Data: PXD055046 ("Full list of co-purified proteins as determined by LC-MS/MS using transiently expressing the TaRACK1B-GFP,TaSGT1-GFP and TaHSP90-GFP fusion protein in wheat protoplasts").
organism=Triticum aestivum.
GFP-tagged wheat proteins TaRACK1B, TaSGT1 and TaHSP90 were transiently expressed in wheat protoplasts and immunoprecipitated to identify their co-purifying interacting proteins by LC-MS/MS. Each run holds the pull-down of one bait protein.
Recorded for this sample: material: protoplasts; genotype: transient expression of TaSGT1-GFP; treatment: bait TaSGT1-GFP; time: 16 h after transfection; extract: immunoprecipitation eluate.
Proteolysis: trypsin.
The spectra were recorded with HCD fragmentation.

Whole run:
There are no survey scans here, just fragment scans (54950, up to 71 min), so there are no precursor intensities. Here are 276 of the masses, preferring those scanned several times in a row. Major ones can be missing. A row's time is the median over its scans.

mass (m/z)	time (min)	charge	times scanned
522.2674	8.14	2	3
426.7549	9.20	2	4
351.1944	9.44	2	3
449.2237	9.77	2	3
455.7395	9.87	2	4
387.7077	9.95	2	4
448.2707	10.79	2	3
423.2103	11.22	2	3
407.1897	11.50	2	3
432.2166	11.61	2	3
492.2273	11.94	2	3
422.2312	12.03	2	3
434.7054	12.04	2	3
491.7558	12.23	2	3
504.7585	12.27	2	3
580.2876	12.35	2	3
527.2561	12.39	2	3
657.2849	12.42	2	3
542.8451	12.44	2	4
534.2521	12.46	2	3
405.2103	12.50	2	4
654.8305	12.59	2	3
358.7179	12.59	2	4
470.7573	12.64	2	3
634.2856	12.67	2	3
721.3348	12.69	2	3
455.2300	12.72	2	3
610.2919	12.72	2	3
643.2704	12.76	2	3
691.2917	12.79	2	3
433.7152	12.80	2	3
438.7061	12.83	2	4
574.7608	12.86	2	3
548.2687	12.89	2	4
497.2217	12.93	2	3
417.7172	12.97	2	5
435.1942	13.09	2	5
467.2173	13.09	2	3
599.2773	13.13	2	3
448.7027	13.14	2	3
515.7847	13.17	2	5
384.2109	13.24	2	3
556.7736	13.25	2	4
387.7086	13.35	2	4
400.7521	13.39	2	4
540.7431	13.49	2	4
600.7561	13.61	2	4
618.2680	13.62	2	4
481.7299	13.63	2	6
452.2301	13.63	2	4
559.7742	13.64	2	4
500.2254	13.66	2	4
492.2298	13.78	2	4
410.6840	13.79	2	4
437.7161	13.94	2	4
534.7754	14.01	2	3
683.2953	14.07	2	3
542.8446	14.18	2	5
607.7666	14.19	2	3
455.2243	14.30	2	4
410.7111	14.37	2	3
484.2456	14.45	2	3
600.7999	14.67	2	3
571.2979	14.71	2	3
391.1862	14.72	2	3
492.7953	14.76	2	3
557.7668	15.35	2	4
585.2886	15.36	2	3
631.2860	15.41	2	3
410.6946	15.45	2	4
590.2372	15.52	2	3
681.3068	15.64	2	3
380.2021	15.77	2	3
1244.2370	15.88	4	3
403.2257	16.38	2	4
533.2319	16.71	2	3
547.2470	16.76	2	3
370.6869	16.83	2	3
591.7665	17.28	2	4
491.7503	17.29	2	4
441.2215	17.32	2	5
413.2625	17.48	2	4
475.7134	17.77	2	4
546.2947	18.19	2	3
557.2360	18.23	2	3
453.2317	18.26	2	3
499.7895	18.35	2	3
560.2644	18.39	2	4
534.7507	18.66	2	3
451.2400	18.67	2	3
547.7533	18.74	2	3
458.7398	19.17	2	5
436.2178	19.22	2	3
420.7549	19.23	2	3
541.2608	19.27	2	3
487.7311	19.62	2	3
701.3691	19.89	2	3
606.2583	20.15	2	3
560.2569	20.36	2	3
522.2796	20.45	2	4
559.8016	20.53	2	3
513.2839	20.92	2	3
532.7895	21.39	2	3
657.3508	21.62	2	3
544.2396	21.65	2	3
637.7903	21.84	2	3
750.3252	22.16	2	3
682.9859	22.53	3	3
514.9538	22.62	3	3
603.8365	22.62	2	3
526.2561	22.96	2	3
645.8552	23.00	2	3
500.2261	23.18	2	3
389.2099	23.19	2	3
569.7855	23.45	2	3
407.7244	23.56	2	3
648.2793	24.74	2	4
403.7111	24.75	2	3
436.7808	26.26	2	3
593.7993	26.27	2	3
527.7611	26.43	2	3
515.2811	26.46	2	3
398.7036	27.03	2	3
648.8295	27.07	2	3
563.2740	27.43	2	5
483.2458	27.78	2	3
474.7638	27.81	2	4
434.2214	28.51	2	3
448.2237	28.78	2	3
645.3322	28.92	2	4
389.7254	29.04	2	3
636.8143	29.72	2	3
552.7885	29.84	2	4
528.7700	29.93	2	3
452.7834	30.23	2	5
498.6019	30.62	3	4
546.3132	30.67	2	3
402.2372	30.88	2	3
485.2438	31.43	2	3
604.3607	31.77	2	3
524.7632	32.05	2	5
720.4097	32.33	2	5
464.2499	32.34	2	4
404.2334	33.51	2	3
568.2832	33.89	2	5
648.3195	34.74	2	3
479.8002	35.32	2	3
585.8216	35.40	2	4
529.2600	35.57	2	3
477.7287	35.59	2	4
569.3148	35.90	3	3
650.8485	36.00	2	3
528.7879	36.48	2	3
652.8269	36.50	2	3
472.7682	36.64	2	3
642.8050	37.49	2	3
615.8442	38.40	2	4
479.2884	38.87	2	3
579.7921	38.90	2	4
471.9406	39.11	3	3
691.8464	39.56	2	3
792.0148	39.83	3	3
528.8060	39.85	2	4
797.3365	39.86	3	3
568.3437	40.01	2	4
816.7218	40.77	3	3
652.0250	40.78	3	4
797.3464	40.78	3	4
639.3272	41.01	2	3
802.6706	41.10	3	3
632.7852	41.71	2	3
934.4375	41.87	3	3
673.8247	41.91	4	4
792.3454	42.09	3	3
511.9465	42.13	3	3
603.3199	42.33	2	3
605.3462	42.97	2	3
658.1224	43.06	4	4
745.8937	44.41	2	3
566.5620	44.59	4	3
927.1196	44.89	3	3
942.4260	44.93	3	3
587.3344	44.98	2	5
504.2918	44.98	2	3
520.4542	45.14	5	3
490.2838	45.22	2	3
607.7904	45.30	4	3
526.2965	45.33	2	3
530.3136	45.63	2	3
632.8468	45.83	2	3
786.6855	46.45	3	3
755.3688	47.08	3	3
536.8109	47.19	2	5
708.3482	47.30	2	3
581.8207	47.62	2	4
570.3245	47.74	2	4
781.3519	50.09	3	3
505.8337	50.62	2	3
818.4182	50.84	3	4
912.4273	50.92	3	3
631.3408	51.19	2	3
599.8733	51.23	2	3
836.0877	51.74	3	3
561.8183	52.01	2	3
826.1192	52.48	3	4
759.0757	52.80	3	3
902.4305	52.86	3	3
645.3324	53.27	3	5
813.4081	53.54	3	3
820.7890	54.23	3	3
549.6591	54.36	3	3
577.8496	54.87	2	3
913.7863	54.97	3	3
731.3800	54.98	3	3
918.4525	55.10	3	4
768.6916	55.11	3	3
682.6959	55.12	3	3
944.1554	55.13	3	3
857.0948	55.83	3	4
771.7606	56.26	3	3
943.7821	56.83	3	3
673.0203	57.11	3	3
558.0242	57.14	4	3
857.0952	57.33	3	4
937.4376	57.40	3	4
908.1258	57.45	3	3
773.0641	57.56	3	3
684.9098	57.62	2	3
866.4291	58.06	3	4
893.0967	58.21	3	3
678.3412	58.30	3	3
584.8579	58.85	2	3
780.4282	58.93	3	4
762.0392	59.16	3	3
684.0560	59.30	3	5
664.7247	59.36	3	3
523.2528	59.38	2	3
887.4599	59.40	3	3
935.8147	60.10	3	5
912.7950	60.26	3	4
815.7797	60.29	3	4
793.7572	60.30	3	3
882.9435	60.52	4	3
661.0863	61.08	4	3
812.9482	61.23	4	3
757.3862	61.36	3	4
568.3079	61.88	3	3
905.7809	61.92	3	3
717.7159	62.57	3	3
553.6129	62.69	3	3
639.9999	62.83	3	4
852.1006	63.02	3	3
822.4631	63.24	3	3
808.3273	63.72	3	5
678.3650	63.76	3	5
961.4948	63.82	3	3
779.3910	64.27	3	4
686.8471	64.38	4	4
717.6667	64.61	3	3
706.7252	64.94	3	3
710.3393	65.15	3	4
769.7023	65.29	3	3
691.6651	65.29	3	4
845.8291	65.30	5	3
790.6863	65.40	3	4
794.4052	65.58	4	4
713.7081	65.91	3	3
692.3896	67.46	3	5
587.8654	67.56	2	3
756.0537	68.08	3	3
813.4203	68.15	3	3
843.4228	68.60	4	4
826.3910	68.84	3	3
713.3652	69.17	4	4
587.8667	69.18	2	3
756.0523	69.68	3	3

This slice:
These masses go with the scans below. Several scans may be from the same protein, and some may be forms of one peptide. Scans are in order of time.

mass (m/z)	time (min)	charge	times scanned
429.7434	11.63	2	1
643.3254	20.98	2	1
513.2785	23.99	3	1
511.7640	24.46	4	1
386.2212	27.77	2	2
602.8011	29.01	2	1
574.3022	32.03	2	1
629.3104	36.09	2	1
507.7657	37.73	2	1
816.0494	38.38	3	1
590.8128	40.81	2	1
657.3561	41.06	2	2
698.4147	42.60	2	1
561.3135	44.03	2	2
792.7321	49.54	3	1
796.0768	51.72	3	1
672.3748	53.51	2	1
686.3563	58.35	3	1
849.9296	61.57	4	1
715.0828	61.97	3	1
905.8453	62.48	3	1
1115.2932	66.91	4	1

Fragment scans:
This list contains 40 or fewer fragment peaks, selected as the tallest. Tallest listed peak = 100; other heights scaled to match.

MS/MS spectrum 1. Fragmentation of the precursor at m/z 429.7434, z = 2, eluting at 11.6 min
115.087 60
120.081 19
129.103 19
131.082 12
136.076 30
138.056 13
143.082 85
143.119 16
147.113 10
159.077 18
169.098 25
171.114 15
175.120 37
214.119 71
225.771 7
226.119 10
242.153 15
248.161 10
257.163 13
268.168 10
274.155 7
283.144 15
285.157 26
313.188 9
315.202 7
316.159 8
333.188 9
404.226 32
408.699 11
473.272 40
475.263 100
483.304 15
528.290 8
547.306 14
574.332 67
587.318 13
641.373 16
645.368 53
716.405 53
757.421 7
Ranked matches:
1) AAAAVAASAR (confident, 98%)
Assignments: 115.087 = a2, 131.082 = internal AS-CO, 143.082 = b2, 143.119 = internal AV-CO, 159.077 = internal AS, 171.114 = internal AV, 175.120 = y1, 214.119 = b3, 242.153 = internal AAV, 257.163 = a4, 285.157 = b4, 313.188 = internal AAAV, 316.159 = y3-NH3, 333.188 = y3, 404.226 = y4, 475.263 = y5, 574.332 = y6, 645.368 = y7, 716.405 = y8

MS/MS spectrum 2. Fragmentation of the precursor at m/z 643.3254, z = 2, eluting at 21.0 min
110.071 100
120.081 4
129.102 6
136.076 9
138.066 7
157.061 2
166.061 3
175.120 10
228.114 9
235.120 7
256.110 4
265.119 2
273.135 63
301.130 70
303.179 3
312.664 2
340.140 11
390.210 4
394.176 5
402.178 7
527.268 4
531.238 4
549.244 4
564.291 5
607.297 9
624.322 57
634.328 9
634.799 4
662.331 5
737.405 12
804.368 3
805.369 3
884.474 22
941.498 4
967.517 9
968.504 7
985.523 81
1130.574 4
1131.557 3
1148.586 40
Ranked matches:
1) HYTFLPHSAGR (confident, 99%)
Assignments: 110.071 = immonium H, 120.081 = immonium F, 136.076 = immonium Y, 175.120 = y1, 235.120 = internal PH, 265.119 = internal YT, 273.135 = a2, 301.130 = b2, 303.179 = y3, 312.664 = y6^2+, 390.210 = y4, 402.178 = b3, 527.268 = y5, 531.238 = b4-H2O, 549.244 = b4, 607.297 = y6-NH3, 624.322 = y6, 662.331 = b5, 737.405 = y7, 884.474 = y8, 967.517 = y9-H2O, 968.504 = y9-NH3, 985.523 = y9, 1130.574 = y10-H2O, 1131.557 = y10-NH3, 1148.586 = y10

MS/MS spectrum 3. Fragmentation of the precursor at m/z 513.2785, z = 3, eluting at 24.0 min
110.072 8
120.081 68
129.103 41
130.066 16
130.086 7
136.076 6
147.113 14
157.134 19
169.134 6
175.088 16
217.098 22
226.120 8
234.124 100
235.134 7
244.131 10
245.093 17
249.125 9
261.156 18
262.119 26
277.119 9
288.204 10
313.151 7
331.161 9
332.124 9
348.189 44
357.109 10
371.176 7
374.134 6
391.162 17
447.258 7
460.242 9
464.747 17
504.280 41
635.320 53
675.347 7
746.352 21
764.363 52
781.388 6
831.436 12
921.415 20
Ranked matches:
1) AITQHVEVVTPSEK (possible, 55%)
Assignments: 110.072 = immonium H, 129.103 = y1-H2O, 130.066 = y2-NH3^2+, 130.086 = y1-NH3, 147.113 = y1, 157.134 = a2, 460.242 = y4
Probable second peptide in the scan: NFEMGVSNK/2 at m/z 513.24, with 261.156 = y2, 262.119 = b2, 348.189 = y3, 391.162 = b3, 447.258 = y4, 504.280 = y5, 635.320 = y6, 764.363 = y7

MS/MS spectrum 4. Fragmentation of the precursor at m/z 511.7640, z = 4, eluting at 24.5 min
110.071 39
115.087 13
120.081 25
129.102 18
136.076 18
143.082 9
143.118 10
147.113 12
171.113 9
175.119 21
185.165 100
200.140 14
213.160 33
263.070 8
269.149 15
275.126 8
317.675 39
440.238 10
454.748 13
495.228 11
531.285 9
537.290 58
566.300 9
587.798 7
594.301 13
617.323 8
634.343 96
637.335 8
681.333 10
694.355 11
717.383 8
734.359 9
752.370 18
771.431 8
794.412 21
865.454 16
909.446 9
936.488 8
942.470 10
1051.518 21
Ranked matches:
1) LVAASGAHVSALADM[Oxidation]PPGHAR (probable, 90%)
Assignments: 110.071 = immonium H, 115.087 = internal AA-CO, 143.082 = internal AA, 143.118 = internal VA-CO, 171.113 = internal VA, 175.119 = y1, 185.165 = a2, 213.160 = b2, 263.070 = internal DM[Oxidation], 269.149 = y5^2+, 317.675 = y6^2+, 440.238 = y4, 537.290 = y5, 617.323 = y6-NH3, 634.343 = y6, 717.383 = y7-CH4SO

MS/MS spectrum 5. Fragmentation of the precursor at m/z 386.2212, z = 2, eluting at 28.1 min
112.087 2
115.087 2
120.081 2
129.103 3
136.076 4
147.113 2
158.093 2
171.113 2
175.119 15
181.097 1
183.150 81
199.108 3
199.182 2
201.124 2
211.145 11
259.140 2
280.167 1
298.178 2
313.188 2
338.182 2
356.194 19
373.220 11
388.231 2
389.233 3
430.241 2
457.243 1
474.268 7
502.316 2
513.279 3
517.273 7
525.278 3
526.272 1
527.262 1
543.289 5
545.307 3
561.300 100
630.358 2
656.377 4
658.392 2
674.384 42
Ranked matches:
1) PISTPTR (confident, 99%)
Assignments: 112.087 = immonium R-NH3, 158.093 = y1-NH3, 171.113 = internal TP-CO, 175.119 = y1, 181.097 = internal TP-H2O, 183.150 = a2, 199.108 = internal TP, 201.124 = internal IS, 211.145 = b2, 259.140 = y2-NH3, 280.167 = b3-H2O, 298.178 = b3, 356.194 = y3-NH3, 373.220 = y3, 457.243 = y4-NH3, 474.268 = y4, 543.289 = y5-H2O, 561.300 = y5, 656.377 = y6-H2O, 674.384 = y6

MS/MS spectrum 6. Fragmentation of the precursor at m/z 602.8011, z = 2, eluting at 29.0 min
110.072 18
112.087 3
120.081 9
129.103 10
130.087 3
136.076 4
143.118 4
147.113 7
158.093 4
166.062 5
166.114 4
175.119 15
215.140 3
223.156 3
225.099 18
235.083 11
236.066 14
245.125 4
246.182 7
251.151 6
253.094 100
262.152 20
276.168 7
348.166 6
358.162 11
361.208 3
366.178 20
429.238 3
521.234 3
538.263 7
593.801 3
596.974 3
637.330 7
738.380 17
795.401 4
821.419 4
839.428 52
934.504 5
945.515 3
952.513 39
Ranked matches:
1) DHLTTVFESR (confident, 99%)
Assignments: 110.072 = immonium H, 112.087 = immonium R-NH3, 120.081 = immonium F, 158.093 = y1-NH3, 175.119 = y1, 215.140 = internal LT, 223.156 = internal HL-CO, 225.099 = a2, 235.083 = b2-H2O, 245.125 = y2-NH3, 251.151 = internal HL, 253.094 = b2, 262.152 = y2, 348.166 = b3-H2O, 366.178 = b3, 521.234 = y4-NH3, 538.263 = y4, 593.801 = parent-H2O^2+, 637.330 = y5, 738.380 = y6, 821.419 = y7-H2O, 839.428 = y7, 934.504 = y8-H2O, 952.513 = y8

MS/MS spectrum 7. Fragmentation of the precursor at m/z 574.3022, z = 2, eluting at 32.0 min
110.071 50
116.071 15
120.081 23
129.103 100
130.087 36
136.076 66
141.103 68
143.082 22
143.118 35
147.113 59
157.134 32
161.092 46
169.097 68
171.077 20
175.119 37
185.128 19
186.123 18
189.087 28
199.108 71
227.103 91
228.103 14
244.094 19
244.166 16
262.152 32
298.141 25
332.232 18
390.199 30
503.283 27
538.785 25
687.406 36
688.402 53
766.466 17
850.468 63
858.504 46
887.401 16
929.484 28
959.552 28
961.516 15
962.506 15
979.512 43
Ranked matches:
1) APEYLALNEK (confident, 99%)
Assignments: 129.103 = y1-H2O, 130.087 = y1-NH3, 136.076 = immonium Y, 141.103 = a2, 147.113 = y1, 169.097 = b2, 298.141 = b3, 390.199 = y3, 503.283 = y4, 538.785 = y9^2+, 687.406 = y6, 850.468 = y7, 979.512 = y8

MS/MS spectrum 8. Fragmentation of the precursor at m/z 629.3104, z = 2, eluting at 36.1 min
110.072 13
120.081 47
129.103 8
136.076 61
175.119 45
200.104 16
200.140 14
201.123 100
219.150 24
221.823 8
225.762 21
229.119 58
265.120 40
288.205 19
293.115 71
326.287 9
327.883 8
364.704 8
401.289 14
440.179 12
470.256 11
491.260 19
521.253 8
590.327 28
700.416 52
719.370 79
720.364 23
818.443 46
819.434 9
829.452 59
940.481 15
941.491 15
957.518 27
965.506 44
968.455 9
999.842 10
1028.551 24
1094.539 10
Ranked matches:
1) YEFVEVSTGAR (confident, 99%)
Assignments: 120.081 = immonium F, 136.076 = immonium Y, 175.119 = y1, 201.123 = internal VE-CO, 229.119 = internal VE, 265.120 = a2, 293.115 = b2, 440.179 = b3, 491.260 = y5, 590.327 = y6, 719.370 = y7, 818.443 = y8, 965.506 = y9, 1094.539 = y10

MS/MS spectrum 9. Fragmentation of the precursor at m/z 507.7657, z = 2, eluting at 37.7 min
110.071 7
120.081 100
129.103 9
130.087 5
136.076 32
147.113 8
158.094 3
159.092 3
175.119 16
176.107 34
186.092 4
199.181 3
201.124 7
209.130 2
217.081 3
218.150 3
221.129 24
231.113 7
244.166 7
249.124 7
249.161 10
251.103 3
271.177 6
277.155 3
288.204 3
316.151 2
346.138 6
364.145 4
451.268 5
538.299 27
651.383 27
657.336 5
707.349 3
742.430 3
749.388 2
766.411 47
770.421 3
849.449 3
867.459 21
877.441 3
Ranked matches:
1) FTDISYLR (confident, 99%)
Assignments: 120.081 = immonium F, 136.076 = immonium Y, 158.094 = y1-NH3, 175.119 = y1, 201.124 = internal IS, 217.081 = internal TD, 221.129 = a2, 231.113 = b2-H2O, 249.124 = b2, 249.161 = internal YL-CO, 251.103 = internal SY, 271.177 = y2-NH3, 277.155 = internal YL, 288.204 = y2, 316.151 = internal DIS, 346.138 = b3-H2O, 451.268 = y3, 538.299 = y4, 651.383 = y5, 749.388 = y6-NH3, 766.411 = y6, 849.449 = y7-H2O, 867.459 = y7

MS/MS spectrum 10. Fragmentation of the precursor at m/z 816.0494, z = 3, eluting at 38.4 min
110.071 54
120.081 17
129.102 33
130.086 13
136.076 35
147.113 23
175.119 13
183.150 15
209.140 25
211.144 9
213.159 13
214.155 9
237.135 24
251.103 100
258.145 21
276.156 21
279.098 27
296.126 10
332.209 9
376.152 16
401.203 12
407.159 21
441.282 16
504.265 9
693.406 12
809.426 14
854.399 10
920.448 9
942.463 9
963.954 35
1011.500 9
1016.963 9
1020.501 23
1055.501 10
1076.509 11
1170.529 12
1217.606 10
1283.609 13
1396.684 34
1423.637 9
Ranked matches:
1) DYQLSNEEIHALREEDIDEK (probable, 90%)
Assignments: 110.071 = immonium H, 129.102 = y1-H2O, 130.086 = y1-NH3, 136.076 = immonium Y, 147.113 = y1, 251.103 = a2, 258.145 = y2-H2O, 276.156 = y2, 279.098 = b2, 407.159 = b3, 504.265 = y4, 920.448 = y15^2+, 963.954 = y16^2+, 1011.500 = y17-H2O^2+, 1020.501 = y17^2+, 1217.606 = y10

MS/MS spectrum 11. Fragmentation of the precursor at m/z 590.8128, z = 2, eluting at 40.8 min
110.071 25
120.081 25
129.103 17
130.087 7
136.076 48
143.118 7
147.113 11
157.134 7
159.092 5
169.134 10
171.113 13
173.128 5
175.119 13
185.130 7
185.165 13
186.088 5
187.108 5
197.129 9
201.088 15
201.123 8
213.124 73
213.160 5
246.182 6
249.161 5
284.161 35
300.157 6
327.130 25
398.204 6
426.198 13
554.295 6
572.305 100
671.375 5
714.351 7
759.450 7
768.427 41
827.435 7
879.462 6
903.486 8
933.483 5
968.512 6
Ranked matches:
1) [Acetyl]-AVAEPVPGGDVK (confident, 99%)
Assignments: 129.103 = y1-H2O, 130.087 = y1-NH3, 143.118 = internal VA-CO, 147.113 = y1, 169.134 = internal PV-CO, 171.113 = internal VA, 185.130 = a2, 197.129 = internal PV, 201.088 = internal AE, 213.124 = b2, 246.182 = y2, 284.161 = b3, 300.157 = internal VAE, 327.130 = internal PGGD, 426.198 = internal PGGDV, 554.295 = y6-H2O, 572.305 = y6, 671.375 = y7, 768.427 = y8, 879.462 = y9-H2O, 968.512 = y10

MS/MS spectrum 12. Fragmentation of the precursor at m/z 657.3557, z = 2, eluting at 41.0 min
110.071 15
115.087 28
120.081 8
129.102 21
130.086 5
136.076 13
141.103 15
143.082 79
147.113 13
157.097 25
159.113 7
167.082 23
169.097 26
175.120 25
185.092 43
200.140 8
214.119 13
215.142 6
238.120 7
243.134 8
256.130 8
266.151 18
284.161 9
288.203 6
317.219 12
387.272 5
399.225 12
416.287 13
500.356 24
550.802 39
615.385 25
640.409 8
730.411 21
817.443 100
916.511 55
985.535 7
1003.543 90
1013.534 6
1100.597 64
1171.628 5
Ranked matches:
1) AAAPSVSDDLVLR (confident, 99%)
Assignments: 115.087 = a2, 141.103 = internal AP-CO, 143.082 = b2, 157.097 = internal PS-CO, 167.082 = internal PS-H2O, 169.097 = internal AP, 175.120 = y1, 185.092 = internal PS, 214.119 = b3, 238.120 = internal APS-H2O, 256.130 = internal APS, 266.151 = internal PSV-H2O, 284.161 = internal PSV, 288.203 = y2, 387.272 = y3, 500.356 = y4, 550.802 = y10^2+, 615.385 = y5, 730.411 = y6, 817.443 = y7, 916.511 = y8, 985.535 = y9-H2O, 1003.543 = y9, 1100.597 = y10, 1171.628 = y11

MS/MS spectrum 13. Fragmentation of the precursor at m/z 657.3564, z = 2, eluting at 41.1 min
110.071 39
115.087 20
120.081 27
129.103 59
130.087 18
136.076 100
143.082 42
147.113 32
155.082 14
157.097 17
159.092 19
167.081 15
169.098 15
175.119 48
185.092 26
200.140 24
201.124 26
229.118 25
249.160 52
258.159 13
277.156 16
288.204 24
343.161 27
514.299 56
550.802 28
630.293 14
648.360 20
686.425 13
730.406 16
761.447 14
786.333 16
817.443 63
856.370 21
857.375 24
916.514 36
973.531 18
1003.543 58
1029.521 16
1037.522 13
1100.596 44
Same precursor as scan 12 and at about the same time. Shared peaks include scan 12's y1, y2, y6, y7, y8, y9, y10 and y10^2+.
Ranked matches:
1) AAAPSVSDDLVLR (confident, 99%)
Assignments: 115.087 = a2, 143.082 = b2, 175.119 = y1, 288.204 = y2, 550.802 = y10^2+, 730.406 = y6, 817.443 = y7, 916.514 = y8, 1003.543 = y9, 1100.596 = y10

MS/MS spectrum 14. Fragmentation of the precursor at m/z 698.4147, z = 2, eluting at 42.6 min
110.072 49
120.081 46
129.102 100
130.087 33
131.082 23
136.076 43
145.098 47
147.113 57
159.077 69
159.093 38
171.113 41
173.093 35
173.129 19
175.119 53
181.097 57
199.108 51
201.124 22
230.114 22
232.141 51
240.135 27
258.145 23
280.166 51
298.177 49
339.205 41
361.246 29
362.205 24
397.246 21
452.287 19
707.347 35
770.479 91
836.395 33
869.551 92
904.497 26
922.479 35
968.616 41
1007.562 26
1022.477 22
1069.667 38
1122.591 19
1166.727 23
Ranked matches:
1) SAAPTVVAPAAVLTK (confident, 99%)
Assignments: 129.102 = y1-H2O, 130.087 = y1-NH3, 131.082 = a2, 147.113 = y1, 159.077 = b2, 230.114 = b3, 240.135 = internal AAP, 280.166 = internal PTV-H2O, 298.177 = internal PTV, 339.205 = internal VAPA, 361.246 = y3, 397.246 = internal PTVV, 452.287 = internal PAAVL, 770.479 = y8, 869.551 = y9, 968.616 = y10, 1069.667 = y11, 1166.727 = y12

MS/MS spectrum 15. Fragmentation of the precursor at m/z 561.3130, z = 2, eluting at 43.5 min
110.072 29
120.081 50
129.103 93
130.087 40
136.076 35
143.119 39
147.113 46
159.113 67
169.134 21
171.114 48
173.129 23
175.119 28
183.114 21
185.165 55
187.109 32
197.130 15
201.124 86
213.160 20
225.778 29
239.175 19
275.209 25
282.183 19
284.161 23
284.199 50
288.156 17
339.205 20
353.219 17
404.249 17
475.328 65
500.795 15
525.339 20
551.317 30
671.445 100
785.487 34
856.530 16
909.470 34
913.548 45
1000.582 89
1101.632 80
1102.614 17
Ranked matches: no confident match

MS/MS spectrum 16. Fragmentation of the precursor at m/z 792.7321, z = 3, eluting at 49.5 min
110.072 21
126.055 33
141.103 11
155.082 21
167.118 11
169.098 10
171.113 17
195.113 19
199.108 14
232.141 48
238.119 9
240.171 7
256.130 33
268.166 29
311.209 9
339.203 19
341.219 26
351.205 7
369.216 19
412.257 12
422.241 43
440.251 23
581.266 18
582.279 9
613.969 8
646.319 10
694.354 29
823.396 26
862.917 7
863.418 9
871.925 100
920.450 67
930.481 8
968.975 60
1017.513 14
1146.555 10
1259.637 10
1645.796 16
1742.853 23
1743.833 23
Ranked matches:
1) TPGLAPPPPSSDLESHVLFSDGR (confident, 99%)
Assignments: 110.072 = immonium H, 141.103 = internal AP-CO, 155.082 = internal PG, 167.118 = internal PP-CO, 169.098 = internal AP, 171.113 = a2, 195.113 = internal PP, 199.108 = b2, 232.141 = y2, 238.119 = b3-H2O, 256.130 = b3, 268.166 = internal PGL, 339.203 = internal PGLA, 341.219 = a4, 351.205 = b4-H2O, 369.216 = b4, 412.257 = a5, 422.241 = b5-H2O, 440.251 = b5, 581.266 = y5, 694.354 = y6, 823.396 = y15^2+, 862.917 = y16-H2O^2+, 863.418 = y16-NH3^2+, 871.925 = y16^2+, 920.450 = y17^2+, 930.481 = y8, 968.975 = y18^2+, 1017.513 = y9, 1146.555 = y10, 1259.637 = y11, 1645.796 = y15, 1742.853 = y16

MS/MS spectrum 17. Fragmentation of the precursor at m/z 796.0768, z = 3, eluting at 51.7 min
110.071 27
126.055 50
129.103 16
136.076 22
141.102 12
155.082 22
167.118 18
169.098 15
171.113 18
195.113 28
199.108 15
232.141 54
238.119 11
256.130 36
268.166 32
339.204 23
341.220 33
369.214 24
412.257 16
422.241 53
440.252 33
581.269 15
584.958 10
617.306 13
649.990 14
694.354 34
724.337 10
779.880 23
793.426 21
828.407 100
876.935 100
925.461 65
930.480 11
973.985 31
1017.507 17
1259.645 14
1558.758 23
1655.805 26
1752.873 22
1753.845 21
Ranked matches:
1) TPGLAPPPPPSDLESHVLFSDGR (confident, 99%)
Assignments: 110.071 = immonium H, 141.102 = internal AP-CO, 155.082 = internal PG, 167.118 = internal PP-CO, 169.098 = internal AP, 171.113 = a2, 195.113 = internal PP, 199.108 = b2, 232.141 = y2, 238.119 = b3-H2O, 256.130 = b3, 268.166 = internal PGL, 339.204 = internal PGLA, 341.220 = a4, 369.214 = b4, 412.257 = a5, 422.241 = b5-H2O, 440.252 = b5, 581.269 = y5, 694.354 = y6, 779.880 = y14^2+, 793.426 = y7, 828.407 = y15^2+, 876.935 = y16^2+, 925.461 = y17^2+, 930.480 = y8, 973.985 = y18^2+, 1017.507 = y9, 1259.645 = y11, 1558.758 = y14, 1655.805 = y15, 1752.873 = y16

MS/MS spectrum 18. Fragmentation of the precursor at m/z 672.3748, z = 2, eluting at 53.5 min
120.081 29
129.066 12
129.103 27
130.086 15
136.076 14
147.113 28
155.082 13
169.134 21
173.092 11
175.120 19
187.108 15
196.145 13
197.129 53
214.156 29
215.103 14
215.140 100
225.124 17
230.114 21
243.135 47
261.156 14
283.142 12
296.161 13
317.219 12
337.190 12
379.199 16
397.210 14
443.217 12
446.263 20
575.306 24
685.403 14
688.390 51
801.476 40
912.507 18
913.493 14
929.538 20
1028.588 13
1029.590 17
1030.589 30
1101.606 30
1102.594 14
Ranked matches:
1) ELATQILEEAVK (confident, 99%)
Assignments: 129.103 = y1-H2O, 130.086 = y1-NH3, 147.113 = y1, 155.082 = internal AT-H2O, 173.092 = internal AT, 215.140 = a2, 225.124 = b2-H2O, 230.114 = internal TQ, 243.135 = b2, 296.161 = b3-H2O, 317.219 = y3, 397.210 = b4-H2O, 443.217 = internal LEEA, 446.263 = y4, 575.306 = y5, 688.390 = y6, 801.476 = y7, 912.507 = y8-NH3, 929.538 = y8, 1030.589 = y9

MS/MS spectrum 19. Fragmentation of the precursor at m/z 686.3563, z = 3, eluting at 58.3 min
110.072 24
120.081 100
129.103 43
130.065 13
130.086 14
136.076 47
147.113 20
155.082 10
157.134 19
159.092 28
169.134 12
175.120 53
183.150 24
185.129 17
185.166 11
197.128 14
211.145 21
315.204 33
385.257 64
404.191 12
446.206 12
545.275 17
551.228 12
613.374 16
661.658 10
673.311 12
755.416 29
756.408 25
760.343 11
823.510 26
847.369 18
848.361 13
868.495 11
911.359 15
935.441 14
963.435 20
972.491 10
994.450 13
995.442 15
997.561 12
Ranked matches:
1) IAEQLEDAAPSSPLLDPLR and a sodium ion in place of a proton (+21.982 Da), position not fixed by the fragments (possible, 40%)
Assignments: 157.134 = a2, 175.120 = y1, 185.129 = b2, 385.257 = y3, 613.374 = y5, 823.510 = y7, 935.441 = a9, 963.435 = b9, 972.491 = y18^2+, 997.561 = y9

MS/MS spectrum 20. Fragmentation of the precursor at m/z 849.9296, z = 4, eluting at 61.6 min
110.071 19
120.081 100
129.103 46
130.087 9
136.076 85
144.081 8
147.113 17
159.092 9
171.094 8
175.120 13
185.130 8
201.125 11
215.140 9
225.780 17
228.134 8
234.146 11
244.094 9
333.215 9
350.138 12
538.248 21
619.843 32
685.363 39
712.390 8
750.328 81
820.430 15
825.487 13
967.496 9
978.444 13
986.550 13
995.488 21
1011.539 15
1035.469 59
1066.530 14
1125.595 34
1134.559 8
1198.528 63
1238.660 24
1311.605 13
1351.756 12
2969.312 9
Ranked matches:
1) RLAESQYFAGDEFTLADLVHM[Oxidation]PNTDLLVSK (probable, 90%)
Assignments: 110.071 = immonium H, 120.081 = immonium F, 129.103 = y1-H2O, 130.087 = y1-NH3, 136.076 = immonium Y, 147.113 = y1, 215.140 = y4-NH3^2+, 234.146 = y2, 244.094 = internal AGD, 333.215 = y3, 685.363 = b6, 967.496 = a8, 986.550 = y9, 995.488 = b8, 1066.530 = b9, 1311.605 = b23^2+

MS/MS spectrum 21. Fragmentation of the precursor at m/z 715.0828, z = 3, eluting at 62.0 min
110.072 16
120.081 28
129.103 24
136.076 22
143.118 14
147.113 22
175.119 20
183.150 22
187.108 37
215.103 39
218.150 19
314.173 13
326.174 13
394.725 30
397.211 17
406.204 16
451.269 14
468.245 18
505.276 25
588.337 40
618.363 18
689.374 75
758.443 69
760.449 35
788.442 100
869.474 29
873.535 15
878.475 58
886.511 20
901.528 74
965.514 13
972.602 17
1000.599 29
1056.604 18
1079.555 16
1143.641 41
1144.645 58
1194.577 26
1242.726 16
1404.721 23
Ranked matches:
1) RLFASNVLVSGLQGLGAEIAK (likely, 65%)
2) RLFASNVLVSGIQGLGAEIAK (unlikely, 30%)
Mass alone cannot separate the I and L versions.
Assignments (first sequence): 120.081 = immonium F, 129.103 = y1-H2O, 147.113 = y1, 187.108 = internal VS, 218.150 = y2, 314.173 = internal AEI, 394.725 = b7^2+, 451.269 = b8^2+, 588.337 = y6, 689.374 = b6, 758.443 = y8, 760.449 = a7, 788.442 = b7, 869.474 = y9-NH3, 873.535 = a8, 886.511 = y9, 901.528 = b8, 972.602 = a9, 1000.599 = b9, 1056.604 = y11, 1143.641 = y12, 1144.645 = b11

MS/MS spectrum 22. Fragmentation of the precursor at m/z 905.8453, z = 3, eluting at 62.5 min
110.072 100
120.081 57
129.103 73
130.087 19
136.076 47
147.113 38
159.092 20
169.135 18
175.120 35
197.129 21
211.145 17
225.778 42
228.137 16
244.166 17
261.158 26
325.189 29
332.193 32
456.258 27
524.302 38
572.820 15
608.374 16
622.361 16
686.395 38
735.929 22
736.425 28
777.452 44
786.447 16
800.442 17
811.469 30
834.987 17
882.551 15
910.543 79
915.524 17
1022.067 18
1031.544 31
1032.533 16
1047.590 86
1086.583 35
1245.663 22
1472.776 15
Ranked matches:
1) RIADELLVHPVQVTIGSVDELVANK (probable, 90%)
Assignments: 110.072 = immonium H, 129.103 = y1-H2O, 130.087 = y1-NH3, 147.113 = y1, 169.135 = internal PV-CO, 197.129 = internal PV, 261.158 = y2, 325.189 = internal PVQ, 332.193 = y3, 456.258 = b4, 524.302 = b9^2+, 572.820 = b10^2+, 622.361 = b11^2+, 686.395 = b12^2+, 735.929 = b13^2+, 736.425 = b13^2+ 13C, 777.452 = b14-H2O^2+, 786.447 = b14^2+, 811.469 = b7, 910.543 = b8, 1022.067 = b19^2+, 1031.544 = y10, 1047.590 = b9, 1086.583 = b20^2+, 1245.663 = y12, 1472.776 = y14

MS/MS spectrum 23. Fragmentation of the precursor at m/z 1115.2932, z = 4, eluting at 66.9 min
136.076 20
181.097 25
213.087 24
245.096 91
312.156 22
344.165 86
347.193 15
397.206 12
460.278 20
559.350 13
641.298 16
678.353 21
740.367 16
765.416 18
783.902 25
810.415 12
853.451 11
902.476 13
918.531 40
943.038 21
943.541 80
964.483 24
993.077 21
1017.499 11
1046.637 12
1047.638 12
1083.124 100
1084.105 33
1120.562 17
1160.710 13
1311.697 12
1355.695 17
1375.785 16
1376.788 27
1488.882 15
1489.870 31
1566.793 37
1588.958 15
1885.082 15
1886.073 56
Ranked matches:
1) ISEGDFGYVLDDVPHLADYIPDVPTYPNPLQDHPAYSTVK (possible, 40%)
2) ISEGDFGYVLDDVPHLADYLPDVPTYPNPLQDHPAYSTVK (unlikely, 15%)
Mass alone cannot separate the I and L versions.
Assignments (first sequence): 136.076 = immonium Y, 312.156 = b3-H2O, 678.353 = y12^2+, 765.416 = y7, 783.902 = y14^2+, 902.476 = y8, 964.483 = y17^2+, 1017.499 = y9, 1355.695 = y12, 1566.793 = y14

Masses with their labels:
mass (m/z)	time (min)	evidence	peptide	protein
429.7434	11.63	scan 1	AAAAVAASAR	SUF system FeS cluster assembly SufBD core domain-containing protein (A0A3B6GLD6)
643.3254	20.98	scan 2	HYTFLPHSAGR	Small ribosomal subunit protein uS7c (A0A9R1FV21)
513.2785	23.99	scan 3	AITQHVEVVTPSEK (uncertain)	RNA helicase (N0E6R8), if the peptide is right
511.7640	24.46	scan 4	LVAASGAHVSALADM[Oxidation]PPGHAR	SUF system FeS cluster assembly SufBD core domain-containing protein (A0A3B6GLD6)
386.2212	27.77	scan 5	PISTPTR	SUF system FeS cluster assembly SufBD core domain-containing protein (A0A3B6GLD6)
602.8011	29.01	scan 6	DHLTTVFESR	glutathione transferase (A0A3B6JQR7)
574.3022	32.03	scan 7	APEYLALNEK	DJ-1/PfpI domain-containing protein (A0A3B6CG72)
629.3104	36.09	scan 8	YEFVEVSTGAR	SUF system FeS cluster assembly SufBD core domain-containing protein (A0A3B6GLD6)
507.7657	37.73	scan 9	FTDISYLR	SUF system FeS cluster assembly SufBD core domain-containing protein (A0A3B6GLD6)
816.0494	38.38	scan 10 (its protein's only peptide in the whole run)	DYQLSNEEIHALREEDIDEK	Conserved oligomeric Golgi complex subunit 6 (A0A3B6IRU3) (rests on one peptide)
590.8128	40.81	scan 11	[Acetyl]-AVAEPVPGGDVK	Small ribosomal subunit protein uS7c (A0A9R1FV21)
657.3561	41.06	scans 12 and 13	AAAPSVSDDLVLR	SUF system FeS cluster assembly SufBD core domain-containing protein (A0A3B6GLD6)
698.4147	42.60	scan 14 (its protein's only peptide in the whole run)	SAAPTVVAPAAVLTK	RRM domain-containing protein (A0A3B6RJ96) (rests on one peptide)
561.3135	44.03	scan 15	unknown	-
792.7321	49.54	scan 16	TPGLAPPPPSSDLESHVLFSDGR	a variant or close relative of SUF system FeS cluster assembly SufBD core domain-containing protein (A0A3B6GLD6)
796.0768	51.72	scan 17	TPGLAPPPPPSDLESHVLFSDGR	SUF system FeS cluster assembly SufBD core domain-containing protein (A0A3B6GLD6)
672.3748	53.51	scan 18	ELATQILEEAVK	RNA helicase (N0E6R8)
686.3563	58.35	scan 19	IAEQLEDAAPSSPLLDPLR plus a sodium ion in place of a proton (+21.982 Da), site not determined (only a guess)	SUF system FeS cluster assembly SufBD core domain-containing protein (A0A3B6GLD6), if the peptide is right
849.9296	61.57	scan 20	RLAESQYFAGDEFTLADLVHM[Oxidation]PNTDLLVSK	glutathione transferase (A0A3B6JQR7)
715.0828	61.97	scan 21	RLFASNVLVSGLQGLGAEIAK (I or L uncertain)	-
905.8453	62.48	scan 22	RIADELLVHPVQVTIGSVDELVANK	RNA helicase (N0E6R8)
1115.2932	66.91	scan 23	ISEGDFGYVLDDVPHLADYIPDVPTYPNPLQDHPAYSTVK (only a guess)	PFK, if the peptide is right

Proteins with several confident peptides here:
- Scans 1, 4, 5, 8, 9, 12, 13, 16 and 17: 8 peptides of SUF system FeS cluster assembly SufBD core domain-containing protein (A0A3B6GLD6) or of its close relatives. Scan 19 may belong here too.
- Scans 2 and 11: 2 peptides of Small ribosomal subunit protein uS7c (CFC21_045993, A0A9R1FV21). These scans cover residues 2-13 and 41-51 of its 200 residues.
- Scans 6 and 20: 2 peptides of glutathione transferase (LOC123098903, A0A3B6JQR7). These scans cover residues 61-70 and 156-185 of its 226 residues.
- Scans 18 and 22: 2 peptides of RNA helicase (TAA_ctg0355a.00030, N0E6R8). These scans cover residues 239-250 and 349-373 of its 814 residues. Scan 3 may belong here too.